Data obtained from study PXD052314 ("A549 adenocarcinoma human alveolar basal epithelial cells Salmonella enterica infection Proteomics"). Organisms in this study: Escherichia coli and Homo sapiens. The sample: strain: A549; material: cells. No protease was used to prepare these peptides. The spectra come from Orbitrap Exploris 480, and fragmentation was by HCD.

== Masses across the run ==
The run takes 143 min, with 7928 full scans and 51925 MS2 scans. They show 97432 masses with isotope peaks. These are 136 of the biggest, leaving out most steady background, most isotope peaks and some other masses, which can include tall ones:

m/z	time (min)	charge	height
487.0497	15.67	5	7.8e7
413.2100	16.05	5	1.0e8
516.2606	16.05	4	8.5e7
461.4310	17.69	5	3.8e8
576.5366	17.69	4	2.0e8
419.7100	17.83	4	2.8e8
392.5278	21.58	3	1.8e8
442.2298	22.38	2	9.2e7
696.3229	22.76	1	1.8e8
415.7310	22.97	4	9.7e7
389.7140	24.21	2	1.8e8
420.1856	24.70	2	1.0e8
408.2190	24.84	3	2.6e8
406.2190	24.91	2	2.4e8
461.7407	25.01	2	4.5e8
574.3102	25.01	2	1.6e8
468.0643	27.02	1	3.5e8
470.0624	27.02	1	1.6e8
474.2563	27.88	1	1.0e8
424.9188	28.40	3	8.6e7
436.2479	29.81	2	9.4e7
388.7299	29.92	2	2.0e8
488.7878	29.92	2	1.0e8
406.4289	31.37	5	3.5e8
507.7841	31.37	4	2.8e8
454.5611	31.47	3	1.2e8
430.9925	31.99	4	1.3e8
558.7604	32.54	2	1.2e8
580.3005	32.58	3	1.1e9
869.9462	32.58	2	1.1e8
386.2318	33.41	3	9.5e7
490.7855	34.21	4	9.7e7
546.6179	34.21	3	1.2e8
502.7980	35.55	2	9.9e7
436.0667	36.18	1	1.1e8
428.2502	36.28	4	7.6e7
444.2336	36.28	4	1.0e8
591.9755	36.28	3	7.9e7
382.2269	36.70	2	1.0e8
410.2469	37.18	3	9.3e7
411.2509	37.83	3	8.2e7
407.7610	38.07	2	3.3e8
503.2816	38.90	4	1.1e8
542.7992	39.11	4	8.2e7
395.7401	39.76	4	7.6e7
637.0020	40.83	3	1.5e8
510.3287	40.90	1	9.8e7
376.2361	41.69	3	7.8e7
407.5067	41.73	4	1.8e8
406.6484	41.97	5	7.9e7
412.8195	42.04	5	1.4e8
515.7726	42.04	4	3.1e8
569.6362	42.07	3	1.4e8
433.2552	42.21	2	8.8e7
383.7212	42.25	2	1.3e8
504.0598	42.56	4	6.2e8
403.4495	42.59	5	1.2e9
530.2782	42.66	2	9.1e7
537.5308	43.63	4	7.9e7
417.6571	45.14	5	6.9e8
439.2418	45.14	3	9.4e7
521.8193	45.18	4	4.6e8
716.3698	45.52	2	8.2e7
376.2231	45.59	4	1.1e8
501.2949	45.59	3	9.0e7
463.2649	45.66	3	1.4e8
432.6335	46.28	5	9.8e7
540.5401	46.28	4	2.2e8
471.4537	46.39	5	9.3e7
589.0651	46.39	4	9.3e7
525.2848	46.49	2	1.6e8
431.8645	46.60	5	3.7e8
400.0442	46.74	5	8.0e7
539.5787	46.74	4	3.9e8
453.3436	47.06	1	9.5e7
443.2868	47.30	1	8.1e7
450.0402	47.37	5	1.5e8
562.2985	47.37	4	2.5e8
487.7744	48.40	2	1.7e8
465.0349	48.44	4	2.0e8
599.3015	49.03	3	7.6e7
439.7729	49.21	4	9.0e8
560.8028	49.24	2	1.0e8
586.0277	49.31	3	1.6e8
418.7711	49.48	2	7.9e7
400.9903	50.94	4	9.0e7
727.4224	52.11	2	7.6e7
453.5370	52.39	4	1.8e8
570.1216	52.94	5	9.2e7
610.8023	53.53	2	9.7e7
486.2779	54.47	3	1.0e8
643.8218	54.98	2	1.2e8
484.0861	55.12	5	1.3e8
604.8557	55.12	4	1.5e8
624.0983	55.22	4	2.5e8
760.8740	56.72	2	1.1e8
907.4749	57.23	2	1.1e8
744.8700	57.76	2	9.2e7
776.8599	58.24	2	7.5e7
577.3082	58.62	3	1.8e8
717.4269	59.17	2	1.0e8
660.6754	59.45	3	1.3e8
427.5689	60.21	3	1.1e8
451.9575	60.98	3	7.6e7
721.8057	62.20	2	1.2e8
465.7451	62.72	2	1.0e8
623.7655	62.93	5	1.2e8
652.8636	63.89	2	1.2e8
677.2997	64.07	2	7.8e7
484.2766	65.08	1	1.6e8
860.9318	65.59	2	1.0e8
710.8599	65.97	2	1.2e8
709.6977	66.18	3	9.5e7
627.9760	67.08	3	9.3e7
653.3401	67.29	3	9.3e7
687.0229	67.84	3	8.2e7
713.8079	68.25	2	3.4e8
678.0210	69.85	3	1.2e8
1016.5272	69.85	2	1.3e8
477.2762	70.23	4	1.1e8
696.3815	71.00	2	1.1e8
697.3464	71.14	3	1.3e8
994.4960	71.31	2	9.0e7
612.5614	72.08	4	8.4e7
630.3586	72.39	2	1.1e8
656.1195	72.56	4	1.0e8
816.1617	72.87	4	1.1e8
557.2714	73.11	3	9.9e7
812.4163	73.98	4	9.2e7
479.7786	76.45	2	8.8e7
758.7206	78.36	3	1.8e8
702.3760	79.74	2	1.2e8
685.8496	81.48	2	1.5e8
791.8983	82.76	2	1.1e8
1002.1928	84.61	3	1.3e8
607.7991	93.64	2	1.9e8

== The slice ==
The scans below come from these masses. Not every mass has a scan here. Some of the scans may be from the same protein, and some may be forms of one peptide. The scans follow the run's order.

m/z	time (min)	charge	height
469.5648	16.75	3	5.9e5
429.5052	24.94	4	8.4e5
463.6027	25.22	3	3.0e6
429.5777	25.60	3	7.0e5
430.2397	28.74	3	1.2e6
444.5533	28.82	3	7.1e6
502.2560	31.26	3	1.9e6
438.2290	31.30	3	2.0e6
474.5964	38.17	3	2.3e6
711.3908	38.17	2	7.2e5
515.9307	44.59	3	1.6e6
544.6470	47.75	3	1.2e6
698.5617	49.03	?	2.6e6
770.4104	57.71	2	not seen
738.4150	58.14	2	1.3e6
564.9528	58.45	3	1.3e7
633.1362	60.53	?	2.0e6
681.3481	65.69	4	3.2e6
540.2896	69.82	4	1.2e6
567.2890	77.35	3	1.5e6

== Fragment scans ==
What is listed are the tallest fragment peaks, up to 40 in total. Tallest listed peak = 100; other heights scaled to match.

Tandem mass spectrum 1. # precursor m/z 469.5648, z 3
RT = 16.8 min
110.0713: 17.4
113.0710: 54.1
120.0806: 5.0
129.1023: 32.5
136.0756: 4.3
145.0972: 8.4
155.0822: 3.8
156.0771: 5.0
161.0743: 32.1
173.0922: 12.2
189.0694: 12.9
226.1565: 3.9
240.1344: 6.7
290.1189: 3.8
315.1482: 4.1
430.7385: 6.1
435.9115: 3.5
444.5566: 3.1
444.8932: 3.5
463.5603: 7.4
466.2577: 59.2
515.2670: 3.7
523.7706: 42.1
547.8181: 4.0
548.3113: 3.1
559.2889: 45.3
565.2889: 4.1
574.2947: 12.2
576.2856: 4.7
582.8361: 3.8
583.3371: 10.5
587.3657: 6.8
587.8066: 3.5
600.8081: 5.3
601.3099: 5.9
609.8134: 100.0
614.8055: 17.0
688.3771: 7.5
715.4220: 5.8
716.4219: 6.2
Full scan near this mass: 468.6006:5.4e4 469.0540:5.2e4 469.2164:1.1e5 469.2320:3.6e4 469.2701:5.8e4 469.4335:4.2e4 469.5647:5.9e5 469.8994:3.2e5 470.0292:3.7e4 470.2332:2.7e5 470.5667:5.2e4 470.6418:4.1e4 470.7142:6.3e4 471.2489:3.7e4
Possible identities:
1. GMTADSRSQVQRA, probability 0.90
What each peak is:
  145.10 internal TA-CO
  155.08 internal TA-H2O
  161.07 a2
  173.09 internal TA
  189.07 b2
  290.12 b3
  463.56 p-H2O+++
  466.26 y8++
  523.77 y9++
  559.29 y10++
  600.81 y11-H2O++
  601.31 y11-H2O++ isotope
  609.81 y11++
  688.38 y6

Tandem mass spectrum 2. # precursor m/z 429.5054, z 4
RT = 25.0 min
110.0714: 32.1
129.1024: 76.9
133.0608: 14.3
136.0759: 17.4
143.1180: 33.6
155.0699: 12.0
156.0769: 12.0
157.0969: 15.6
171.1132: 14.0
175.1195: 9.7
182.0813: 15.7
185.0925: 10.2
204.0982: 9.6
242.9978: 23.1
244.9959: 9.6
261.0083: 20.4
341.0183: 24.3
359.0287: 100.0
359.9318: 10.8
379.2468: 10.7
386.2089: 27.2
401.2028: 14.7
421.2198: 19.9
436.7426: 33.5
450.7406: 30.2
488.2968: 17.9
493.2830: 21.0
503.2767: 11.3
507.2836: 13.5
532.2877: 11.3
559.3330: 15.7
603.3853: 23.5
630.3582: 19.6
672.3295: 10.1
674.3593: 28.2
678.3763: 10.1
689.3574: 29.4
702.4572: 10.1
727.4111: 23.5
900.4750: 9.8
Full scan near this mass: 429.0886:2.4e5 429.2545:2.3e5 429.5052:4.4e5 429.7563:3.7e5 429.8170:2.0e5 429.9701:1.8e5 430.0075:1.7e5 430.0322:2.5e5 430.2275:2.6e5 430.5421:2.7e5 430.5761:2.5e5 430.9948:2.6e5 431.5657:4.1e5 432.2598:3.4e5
Possible identities:
1. AVRGKDCAVIVTQKKV, probability 0.90
What each peak is:
  143.12 a2
  171.11 b2
  401.20 b8++
  450.74 b9++
  507.28 b10++
  603.39 y5
  702.46 y6
  900.48 b9

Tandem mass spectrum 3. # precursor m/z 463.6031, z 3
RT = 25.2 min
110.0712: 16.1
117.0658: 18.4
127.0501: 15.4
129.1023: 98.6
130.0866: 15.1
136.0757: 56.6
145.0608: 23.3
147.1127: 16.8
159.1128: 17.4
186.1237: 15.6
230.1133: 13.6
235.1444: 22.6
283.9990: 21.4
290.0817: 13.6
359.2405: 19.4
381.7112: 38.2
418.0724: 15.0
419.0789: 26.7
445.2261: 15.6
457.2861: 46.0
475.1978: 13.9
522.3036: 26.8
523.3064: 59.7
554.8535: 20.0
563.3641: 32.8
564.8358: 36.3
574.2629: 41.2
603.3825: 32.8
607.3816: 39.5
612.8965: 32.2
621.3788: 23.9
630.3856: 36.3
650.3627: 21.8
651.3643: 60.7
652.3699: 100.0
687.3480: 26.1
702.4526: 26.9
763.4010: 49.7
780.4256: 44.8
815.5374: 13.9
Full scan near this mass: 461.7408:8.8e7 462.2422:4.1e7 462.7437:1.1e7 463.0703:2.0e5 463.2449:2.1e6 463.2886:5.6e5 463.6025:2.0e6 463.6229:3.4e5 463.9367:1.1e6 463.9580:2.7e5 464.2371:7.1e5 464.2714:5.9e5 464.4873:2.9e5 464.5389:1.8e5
Against scan 2, the neutral mass is about 326.21 Da lighter. Shared peaks include scan 2's y5 and y6. Moved by the same mass: scan 2's b9 to 574.26 (b6 here).
Possible identities:
1. GKDCAVIVTQKKV, probability 0.90
What each peak is:
  186.12 b2
  475.20 b5
  574.26 b6
  603.38 y5
  687.35 b7
  702.45 y6
  815.54 y7

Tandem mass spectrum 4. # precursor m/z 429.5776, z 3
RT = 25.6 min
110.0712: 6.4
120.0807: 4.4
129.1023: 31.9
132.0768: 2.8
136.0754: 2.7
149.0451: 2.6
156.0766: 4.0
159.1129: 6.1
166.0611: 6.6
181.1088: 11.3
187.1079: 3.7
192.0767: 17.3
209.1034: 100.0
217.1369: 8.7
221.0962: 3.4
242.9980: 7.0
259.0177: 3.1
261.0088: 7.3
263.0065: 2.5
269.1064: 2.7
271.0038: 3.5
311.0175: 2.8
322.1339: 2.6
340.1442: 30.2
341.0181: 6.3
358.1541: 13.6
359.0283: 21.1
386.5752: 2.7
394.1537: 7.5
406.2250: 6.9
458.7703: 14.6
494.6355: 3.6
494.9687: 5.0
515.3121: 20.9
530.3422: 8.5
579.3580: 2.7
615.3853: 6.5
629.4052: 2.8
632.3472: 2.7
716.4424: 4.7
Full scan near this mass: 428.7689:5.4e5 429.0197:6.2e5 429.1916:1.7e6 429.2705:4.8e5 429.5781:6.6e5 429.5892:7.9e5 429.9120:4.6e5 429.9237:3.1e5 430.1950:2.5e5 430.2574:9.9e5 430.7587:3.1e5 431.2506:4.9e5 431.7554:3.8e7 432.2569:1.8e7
Possible identities:
1. NQGGLTSVAVRGK, probability 0.85
2. something unlisted, probability 0.15
What each peak is:
  129.10 y1-H2O
  187.11 y2-NH3
  530.34 y5
  629.41 y6
  716.44 y7

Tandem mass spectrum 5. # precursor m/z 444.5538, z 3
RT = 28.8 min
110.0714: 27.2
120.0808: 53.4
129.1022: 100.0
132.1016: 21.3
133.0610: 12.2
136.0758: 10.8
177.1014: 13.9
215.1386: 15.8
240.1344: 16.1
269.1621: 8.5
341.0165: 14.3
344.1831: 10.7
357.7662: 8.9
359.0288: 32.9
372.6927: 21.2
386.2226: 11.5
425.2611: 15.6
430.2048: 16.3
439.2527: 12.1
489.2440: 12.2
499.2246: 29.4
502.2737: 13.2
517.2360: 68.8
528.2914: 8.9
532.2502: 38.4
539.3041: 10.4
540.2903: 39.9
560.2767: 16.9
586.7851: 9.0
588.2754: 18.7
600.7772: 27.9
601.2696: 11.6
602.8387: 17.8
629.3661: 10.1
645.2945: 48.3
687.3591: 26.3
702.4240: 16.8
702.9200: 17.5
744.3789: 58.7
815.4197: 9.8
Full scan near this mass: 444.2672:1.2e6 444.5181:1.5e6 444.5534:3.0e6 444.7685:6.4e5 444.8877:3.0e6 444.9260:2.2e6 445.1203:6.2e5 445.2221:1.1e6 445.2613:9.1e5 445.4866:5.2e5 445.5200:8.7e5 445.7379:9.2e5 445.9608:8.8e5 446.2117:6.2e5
Possible identities:
1. (ac)-SRGSSAGFDRHI, probability 0.99
What each peak is:
  110.07 immonium H
  120.08 immonium F
  132.10 y1
  269.16 y2
  344.18 y5++
  372.69 y6++
  425.26 y3
  430.20 b4
  489.24 a5
  499.22 b5-H2O
  517.24 b5
  532.25 b10++
  540.29 y4
  560.28 a6
  588.28 b6
  600.78 b11++
  645.29 b7
  687.36 y5
  744.38 y6
  815.42 y7

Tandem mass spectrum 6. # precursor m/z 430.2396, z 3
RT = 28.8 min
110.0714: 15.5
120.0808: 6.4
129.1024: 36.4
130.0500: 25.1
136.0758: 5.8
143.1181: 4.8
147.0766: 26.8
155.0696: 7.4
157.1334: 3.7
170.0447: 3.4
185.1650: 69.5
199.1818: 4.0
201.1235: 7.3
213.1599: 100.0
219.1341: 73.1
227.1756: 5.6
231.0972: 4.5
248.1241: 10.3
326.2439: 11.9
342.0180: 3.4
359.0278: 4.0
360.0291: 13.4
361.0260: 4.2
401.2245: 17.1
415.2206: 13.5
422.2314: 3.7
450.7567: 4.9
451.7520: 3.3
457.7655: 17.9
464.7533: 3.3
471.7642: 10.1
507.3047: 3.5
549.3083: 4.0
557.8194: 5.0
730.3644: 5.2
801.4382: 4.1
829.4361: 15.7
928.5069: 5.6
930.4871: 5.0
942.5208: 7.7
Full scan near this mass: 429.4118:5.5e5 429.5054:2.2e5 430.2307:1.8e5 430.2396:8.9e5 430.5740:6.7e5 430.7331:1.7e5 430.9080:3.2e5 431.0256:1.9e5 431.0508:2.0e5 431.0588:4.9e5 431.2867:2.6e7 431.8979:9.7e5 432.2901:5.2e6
Possible identities:
1. VRGKDCAVIVTQ, probability 0.90
What each peak is:
  120.08 b2-NH3++
  130.05 y1-NH3
  147.08 y1
  231.10 y2-NH3
  248.12 y2
  415.22 b8++
  471.76 b9++
  730.36 b7
  801.44 a8
  829.44 b8
  942.52 b9

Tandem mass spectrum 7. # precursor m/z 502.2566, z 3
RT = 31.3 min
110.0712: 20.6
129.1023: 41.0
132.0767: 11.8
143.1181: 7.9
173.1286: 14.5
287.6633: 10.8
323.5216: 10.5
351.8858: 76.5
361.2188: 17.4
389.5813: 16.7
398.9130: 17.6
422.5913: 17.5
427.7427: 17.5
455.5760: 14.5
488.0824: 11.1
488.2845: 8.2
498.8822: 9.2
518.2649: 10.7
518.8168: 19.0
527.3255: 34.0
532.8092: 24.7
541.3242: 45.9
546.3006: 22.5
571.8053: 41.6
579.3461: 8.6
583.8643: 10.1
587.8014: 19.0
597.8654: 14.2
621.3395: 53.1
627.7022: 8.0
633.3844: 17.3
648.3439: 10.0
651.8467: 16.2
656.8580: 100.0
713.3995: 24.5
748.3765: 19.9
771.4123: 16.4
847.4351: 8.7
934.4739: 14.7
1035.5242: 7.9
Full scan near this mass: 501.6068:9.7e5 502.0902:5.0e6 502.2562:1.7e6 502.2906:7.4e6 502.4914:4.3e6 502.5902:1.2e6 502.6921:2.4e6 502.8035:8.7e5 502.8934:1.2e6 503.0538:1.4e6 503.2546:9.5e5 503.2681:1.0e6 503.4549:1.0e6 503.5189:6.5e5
Compared with scan 4, this peptide measures about 218.04 Da heavier. Moved by the same mass: scan 4's y5 to 748.38 (y7 here), y6 to 847.44 (y8 here), y7 to 934.47 (y9 here).
Possible identities:
1. NQGGLTSVAVRGKDC, probability 0.90
What each peak is:
  518.26 y10++
  748.38 y7
  847.44 y8
  934.47 y9
  1035.52 y10

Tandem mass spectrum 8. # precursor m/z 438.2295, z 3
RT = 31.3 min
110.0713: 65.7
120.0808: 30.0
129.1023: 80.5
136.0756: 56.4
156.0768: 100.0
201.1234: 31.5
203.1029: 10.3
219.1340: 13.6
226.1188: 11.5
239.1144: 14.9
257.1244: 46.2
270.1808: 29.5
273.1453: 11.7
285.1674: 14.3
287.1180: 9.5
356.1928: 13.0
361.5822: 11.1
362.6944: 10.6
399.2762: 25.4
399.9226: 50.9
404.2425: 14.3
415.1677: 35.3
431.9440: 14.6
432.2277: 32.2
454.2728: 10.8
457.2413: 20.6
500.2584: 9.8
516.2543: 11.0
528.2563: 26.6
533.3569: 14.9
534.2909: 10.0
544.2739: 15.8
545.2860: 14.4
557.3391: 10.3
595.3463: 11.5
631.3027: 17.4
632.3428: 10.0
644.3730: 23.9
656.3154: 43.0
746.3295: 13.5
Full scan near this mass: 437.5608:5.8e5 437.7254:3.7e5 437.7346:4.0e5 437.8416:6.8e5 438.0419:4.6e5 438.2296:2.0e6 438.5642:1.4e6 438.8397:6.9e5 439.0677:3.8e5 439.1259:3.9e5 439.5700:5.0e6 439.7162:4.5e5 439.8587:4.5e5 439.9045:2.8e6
Possible identities:
1. PDKLLDSSTVTH, probability 0.99
What each peak is:
  110.07 immonium H
  156.08 y1
  239.11 y2-H2O
  257.12 y2
  356.19 y3
  432.23 p-H2O+++
  454.27 b4
  457.24 y4
  544.27 y5
  631.30 y6
  746.33 y7

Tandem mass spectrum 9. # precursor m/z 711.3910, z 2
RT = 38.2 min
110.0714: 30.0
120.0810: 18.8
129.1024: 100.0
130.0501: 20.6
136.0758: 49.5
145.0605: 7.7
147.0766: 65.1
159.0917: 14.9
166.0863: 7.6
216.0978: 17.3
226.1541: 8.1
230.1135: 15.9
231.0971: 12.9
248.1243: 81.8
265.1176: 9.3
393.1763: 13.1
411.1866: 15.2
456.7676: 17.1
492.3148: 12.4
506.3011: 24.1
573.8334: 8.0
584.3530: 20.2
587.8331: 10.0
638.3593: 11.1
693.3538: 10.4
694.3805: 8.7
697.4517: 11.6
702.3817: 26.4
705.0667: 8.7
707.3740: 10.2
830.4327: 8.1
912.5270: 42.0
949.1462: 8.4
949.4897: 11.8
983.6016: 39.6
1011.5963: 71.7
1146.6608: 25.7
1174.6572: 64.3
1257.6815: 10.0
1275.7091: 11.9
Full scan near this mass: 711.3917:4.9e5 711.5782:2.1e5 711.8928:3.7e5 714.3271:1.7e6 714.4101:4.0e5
Possible identities:
1. KRIADISQVYTQ, probability 0.90
What each peak is:
  130.05 y1-NH3
  136.08 immonium Y
  147.08 y1
  216.10 internal SQ
  230.11 y2-H2O
  231.10 y2-NH3
  248.12 y2
  265.12 internal YT
  393.18 y3-H2O
  411.19 y3
  456.77 b8++
  506.30 b9++
  584.35 b5
  587.83 b10++
  638.36 b11++
  702.38 p-H2O++
  912.53 b8
  983.60 a9
  1011.60 b9
  1146.66 a10
  1174.66 b10
  1275.71 b11

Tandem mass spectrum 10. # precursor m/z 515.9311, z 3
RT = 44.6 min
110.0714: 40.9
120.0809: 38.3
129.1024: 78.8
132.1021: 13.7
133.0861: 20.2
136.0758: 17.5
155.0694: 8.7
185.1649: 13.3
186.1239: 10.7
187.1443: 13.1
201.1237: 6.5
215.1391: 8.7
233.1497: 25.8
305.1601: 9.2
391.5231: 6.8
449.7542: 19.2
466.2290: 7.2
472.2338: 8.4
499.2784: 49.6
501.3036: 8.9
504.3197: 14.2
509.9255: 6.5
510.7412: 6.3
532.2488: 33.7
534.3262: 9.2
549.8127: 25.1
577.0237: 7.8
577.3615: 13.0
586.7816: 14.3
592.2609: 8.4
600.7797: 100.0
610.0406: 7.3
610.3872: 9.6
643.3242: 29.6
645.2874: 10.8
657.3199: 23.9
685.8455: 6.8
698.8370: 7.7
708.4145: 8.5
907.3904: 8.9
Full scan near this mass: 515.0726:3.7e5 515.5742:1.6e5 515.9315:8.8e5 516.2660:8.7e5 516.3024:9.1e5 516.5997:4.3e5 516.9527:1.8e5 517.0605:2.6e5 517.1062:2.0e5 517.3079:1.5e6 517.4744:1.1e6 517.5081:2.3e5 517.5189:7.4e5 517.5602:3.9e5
Against scan 5, this peptide measures about 214.13 Da heavier. Recurring here: that scan's b10++, b11++ and y1.
Possible identities:
1. (ac)-SRGSSAGFDRHITI, probability 0.90
What each peak is:
  110.07 immonium H
  120.08 immonium F
  132.10 y1
  215.14 y2-H2O
  233.15 y2
  509.93 p-H2O+++
  532.25 b10++
  592.26 b11-NH3++
  600.78 b11++
  657.32 b12++
  698.84 b13-H2O++
  907.39 b9

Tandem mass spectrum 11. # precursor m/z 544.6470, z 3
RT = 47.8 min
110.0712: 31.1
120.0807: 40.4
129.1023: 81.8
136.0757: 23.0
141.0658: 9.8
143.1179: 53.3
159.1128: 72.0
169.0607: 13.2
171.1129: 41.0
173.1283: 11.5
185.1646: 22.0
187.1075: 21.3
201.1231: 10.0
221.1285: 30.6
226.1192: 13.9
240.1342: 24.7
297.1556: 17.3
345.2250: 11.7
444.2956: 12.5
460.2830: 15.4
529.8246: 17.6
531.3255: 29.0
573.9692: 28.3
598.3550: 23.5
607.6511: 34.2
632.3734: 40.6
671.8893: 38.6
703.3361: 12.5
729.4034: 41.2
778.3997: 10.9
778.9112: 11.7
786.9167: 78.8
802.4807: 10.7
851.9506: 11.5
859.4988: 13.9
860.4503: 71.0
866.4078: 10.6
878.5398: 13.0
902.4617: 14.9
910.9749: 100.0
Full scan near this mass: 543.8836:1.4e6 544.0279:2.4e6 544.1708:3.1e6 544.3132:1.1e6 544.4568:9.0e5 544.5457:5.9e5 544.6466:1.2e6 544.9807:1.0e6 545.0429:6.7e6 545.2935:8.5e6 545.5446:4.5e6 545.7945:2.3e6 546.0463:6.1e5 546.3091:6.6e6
Possible identities:
1. AFKAINQGGLTSVAVR, probability 0.90
What each peak is:
  120.08 immonium F
  345.23 y3
  444.30 y4
  531.33 b5
  632.37 y6
  729.40 b15++
  802.48 y8
  859.50 y9

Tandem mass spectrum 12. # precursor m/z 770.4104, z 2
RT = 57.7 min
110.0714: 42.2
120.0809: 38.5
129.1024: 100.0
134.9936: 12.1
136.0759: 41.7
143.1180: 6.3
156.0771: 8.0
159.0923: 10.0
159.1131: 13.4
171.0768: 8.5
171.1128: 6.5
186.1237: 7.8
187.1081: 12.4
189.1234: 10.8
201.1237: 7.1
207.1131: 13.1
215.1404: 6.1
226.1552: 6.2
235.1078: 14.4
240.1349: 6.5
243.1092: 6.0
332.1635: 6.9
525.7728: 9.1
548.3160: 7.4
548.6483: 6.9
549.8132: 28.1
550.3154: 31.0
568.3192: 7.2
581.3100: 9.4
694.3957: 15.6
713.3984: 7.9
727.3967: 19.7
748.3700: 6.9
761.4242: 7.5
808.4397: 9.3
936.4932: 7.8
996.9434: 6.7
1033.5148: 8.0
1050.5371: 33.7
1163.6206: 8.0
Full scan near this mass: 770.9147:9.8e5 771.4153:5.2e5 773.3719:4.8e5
Possible identities:
1. YAFKAINQGGLTSVA, probability 0.99
What each peak is:
  120.08 immonium F
  136.08 immonium Y
  171.11 y2-H2O
  189.12 y2
  207.11 a2
  235.11 b2
  243.11 internal QGG
  525.77 b10++
  581.31 b5
  694.40 b6
  808.44 b7
  936.49 b8
  1033.51 b10-NH3
  1050.54 b10
  1163.62 b11

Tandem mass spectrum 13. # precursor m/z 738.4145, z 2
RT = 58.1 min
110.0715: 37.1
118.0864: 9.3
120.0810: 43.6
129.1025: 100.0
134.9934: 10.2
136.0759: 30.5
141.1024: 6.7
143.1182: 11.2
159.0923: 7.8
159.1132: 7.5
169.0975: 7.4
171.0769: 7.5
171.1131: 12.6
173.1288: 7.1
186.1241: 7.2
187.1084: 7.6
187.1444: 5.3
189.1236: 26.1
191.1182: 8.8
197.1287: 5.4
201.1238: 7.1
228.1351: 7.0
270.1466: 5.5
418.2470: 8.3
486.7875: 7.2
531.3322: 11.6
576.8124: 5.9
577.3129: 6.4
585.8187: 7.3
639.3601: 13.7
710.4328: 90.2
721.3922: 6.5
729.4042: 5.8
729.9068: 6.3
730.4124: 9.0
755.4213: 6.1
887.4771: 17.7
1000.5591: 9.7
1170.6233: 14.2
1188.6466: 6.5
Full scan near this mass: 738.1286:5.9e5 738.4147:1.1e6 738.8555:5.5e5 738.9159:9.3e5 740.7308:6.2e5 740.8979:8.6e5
Possible identities:
1. AFKAINQGGLTSVAV, probability 0.99
What each peak is:
  118.09 y1
  120.08 immonium F
  171.11 y2-H2O
  189.12 y2
  191.12 a2
  228.14 internal GGL
  418.25 b4
  531.33 b5
  585.82 b12-H2O++
  729.40 p-H2O++
  729.91 p-NH3++
  730.41 p-NH3++ isotope
  755.42 b7-H2O
  887.48 b9
  1000.56 b10
  1170.62 b12-H2O
  1188.65 b12

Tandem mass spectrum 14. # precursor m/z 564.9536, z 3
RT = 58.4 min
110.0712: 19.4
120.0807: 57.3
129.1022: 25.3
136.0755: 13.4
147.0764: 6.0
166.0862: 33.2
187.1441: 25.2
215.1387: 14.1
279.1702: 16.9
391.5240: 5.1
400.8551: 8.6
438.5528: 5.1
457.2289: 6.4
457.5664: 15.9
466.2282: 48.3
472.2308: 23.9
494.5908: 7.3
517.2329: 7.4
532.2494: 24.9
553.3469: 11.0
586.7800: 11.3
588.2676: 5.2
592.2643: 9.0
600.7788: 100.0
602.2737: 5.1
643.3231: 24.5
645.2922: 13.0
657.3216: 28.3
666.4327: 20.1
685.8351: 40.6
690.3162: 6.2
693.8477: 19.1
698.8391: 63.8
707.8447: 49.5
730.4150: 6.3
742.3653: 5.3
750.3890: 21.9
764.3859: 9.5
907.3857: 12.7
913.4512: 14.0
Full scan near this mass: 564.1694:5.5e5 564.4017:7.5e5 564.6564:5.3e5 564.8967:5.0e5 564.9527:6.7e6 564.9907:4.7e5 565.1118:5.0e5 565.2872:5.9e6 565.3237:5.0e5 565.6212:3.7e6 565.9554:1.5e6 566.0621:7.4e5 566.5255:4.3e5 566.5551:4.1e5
Against scan 10, the neutral mass is about 147.07 Da heavier. The peaks in common include that scan's b9, b10++, b11++ and b12++. Moved by the same mass: scan 10's y1 to 279.17 (y2 here).
Possible identities:
1. (ac)-SRGSSAGFDRHITIF, probability 0.99
What each peak is:
  110.07 immonium H
  120.08 immonium F
  166.09 y1
  187.14 internal IT-CO
  215.14 internal IT
  279.17 y2
  517.23 b5
  532.25 b10++
  588.27 b6
  592.26 b11-NH3++
  600.78 b11++
  645.29 b7
  657.32 b12++
  698.84 b13-H2O++
  707.84 b13++
  764.39 b14++
  907.39 b9

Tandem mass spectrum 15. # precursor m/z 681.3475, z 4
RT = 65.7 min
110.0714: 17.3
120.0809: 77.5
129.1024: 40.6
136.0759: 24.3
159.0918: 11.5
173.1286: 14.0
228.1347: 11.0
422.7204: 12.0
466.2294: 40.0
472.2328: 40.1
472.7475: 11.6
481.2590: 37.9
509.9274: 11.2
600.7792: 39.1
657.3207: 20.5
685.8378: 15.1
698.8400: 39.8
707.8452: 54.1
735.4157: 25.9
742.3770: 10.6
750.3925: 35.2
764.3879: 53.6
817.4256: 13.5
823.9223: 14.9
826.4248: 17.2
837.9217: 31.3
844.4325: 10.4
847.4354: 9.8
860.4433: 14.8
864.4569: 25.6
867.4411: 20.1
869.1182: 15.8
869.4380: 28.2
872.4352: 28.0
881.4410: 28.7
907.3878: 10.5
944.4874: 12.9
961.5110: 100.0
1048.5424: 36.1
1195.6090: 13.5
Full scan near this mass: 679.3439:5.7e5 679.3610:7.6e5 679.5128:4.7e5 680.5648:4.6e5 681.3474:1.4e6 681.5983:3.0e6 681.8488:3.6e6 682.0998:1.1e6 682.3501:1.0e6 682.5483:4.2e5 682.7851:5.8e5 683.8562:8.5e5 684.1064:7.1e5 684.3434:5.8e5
Compared with scan 14, this peptide measures about 1029.52 Da heavier. Shared peaks include that scan's b9, b11++, b12++, b13++ and b14++. Moved by the same mass: scan 14's y1 to 1195.61 (y10 here).
Possible identities:
1. (ac)-SRGSSAGFDRHITIFSPEGRLYQV, probability 0.90
What each peak is:
  110.07 immonium H
  120.08 immonium F
  136.08 immonium Y
  228.13 y2-H2O
  472.23 b13+++
  472.75 y8-NH3++
  481.26 y8++
  509.93 b14+++
  600.78 b11++
  657.32 b12++
  698.84 b13-H2O++
  707.85 b13++
  735.42 y6
  764.39 b14++
  837.92 b15++
  847.44 y7-NH3
  864.46 y7
  872.44 b16-H2O++
  881.44 b16++
  907.39 b9
  944.49 y8-NH3
  961.51 y8
  1048.54 y9
  1195.61 y10

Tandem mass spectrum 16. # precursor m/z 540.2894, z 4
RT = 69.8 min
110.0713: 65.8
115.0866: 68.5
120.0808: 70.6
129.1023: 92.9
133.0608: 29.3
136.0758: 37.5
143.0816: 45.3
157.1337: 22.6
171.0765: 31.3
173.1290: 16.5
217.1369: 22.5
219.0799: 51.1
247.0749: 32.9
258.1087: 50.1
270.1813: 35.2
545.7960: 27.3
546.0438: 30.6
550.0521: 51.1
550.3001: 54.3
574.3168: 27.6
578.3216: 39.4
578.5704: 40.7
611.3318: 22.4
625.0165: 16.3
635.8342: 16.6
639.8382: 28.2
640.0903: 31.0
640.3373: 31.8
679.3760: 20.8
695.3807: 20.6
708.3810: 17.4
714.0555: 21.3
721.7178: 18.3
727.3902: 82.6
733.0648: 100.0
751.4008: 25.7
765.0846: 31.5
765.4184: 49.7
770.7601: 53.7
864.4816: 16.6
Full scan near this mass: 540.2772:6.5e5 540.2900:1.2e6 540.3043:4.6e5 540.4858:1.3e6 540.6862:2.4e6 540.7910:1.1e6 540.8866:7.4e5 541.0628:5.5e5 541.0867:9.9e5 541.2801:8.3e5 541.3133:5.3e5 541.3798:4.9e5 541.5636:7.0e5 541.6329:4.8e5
Possible identities:
1. PDKLLDSSTVTHLFKITEN, probability 0.60
2. something unlisted, probability 0.40
What each peak is:
  110.07 immonium H
  120.08 immonium F
  133.06 y1
  695.38 y12++
  751.40 y6
  864.48 y7

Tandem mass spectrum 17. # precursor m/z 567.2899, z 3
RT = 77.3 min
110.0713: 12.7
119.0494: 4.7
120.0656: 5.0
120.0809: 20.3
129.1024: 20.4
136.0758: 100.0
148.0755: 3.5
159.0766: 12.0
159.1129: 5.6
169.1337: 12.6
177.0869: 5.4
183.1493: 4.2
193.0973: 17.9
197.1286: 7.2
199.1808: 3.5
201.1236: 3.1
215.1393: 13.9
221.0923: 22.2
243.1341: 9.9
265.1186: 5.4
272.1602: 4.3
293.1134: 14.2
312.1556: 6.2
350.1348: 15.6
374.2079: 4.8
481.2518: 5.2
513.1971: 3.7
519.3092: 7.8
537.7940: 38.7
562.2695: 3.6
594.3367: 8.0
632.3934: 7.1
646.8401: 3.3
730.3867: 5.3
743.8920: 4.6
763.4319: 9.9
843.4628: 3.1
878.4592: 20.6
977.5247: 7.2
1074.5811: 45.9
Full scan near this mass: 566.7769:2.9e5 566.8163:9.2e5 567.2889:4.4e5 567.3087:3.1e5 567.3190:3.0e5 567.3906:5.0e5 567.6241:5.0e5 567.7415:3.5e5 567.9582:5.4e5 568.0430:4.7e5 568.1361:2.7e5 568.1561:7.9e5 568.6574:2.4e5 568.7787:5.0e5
Possible identities:
1. YGYEIPVDMLCKRI, probability 0.99
What each peak is:
  136.08 immonium Y
  169.13 internal PV-CO
  193.10 a2
  197.13 internal PV
  215.14 internal EI-CO
  221.09 b2
  243.13 internal EI
  265.12 internal YE-CO
  293.11 internal YE
  312.16 internal PVD
  350.13 internal GYE
  513.20 b4
  519.31 y4
  537.79 y9++
  594.34 y10++
  632.39 y5
  763.43 y6
  878.46 y7
  977.52 y8
  1074.58 y9

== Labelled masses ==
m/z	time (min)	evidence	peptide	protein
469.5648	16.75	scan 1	GMTADSRSQVQRA	PSMA6
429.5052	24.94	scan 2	AVRGKDCAVIVTQKKV	PSMA6
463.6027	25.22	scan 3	GKDCAVIVTQKKV	PSMA6
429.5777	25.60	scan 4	NQGGLTSVAVRGK	PSMA6
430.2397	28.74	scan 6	VRGKDCAVIVTQ	PSMA6
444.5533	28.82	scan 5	(ac)-SRGSSAGFDRHI	PSMA6
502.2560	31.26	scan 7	NQGGLTSVAVRGKDC	PSMA6
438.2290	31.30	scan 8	PDKLLDSSTVTH	PSMA6
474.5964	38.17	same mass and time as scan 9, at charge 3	KRIADISQVYTQ	PSMA6
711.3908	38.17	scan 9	KRIADISQVYTQ	PSMA6
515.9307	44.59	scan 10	(ac)-SRGSSAGFDRHITI	PSMA6
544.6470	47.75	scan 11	AFKAINQGGLTSVAVR	PSMA6
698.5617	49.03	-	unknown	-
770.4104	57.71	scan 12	YAFKAINQGGLTSVA	PSMA6
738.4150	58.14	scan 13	AFKAINQGGLTSVAV	PSMA6
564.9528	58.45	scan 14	(ac)-SRGSSAGFDRHITIF	PSMA6
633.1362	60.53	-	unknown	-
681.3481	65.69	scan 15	(ac)-SRGSSAGFDRHITIFSPEGRLYQV	PSMA6
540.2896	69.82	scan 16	PDKLLDSSTVTHLFKITEN (uncertain)	PSMA6, if the peptide is right
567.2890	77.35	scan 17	YGYEIPVDMLCKRI	PSMA6

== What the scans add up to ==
- Scans 1, 2, 3, 4, 5, 6, 7, 8, 9, 10, 11, 12, 13, 14, 15 and 17: 16 peptides of Proteasome subunit alpha type-6 (PSMA6, P60900). These scans cover residues 2-25, 27-68, 82-94 and 105-127 of its 246 residues. Scan 16 may belong here too.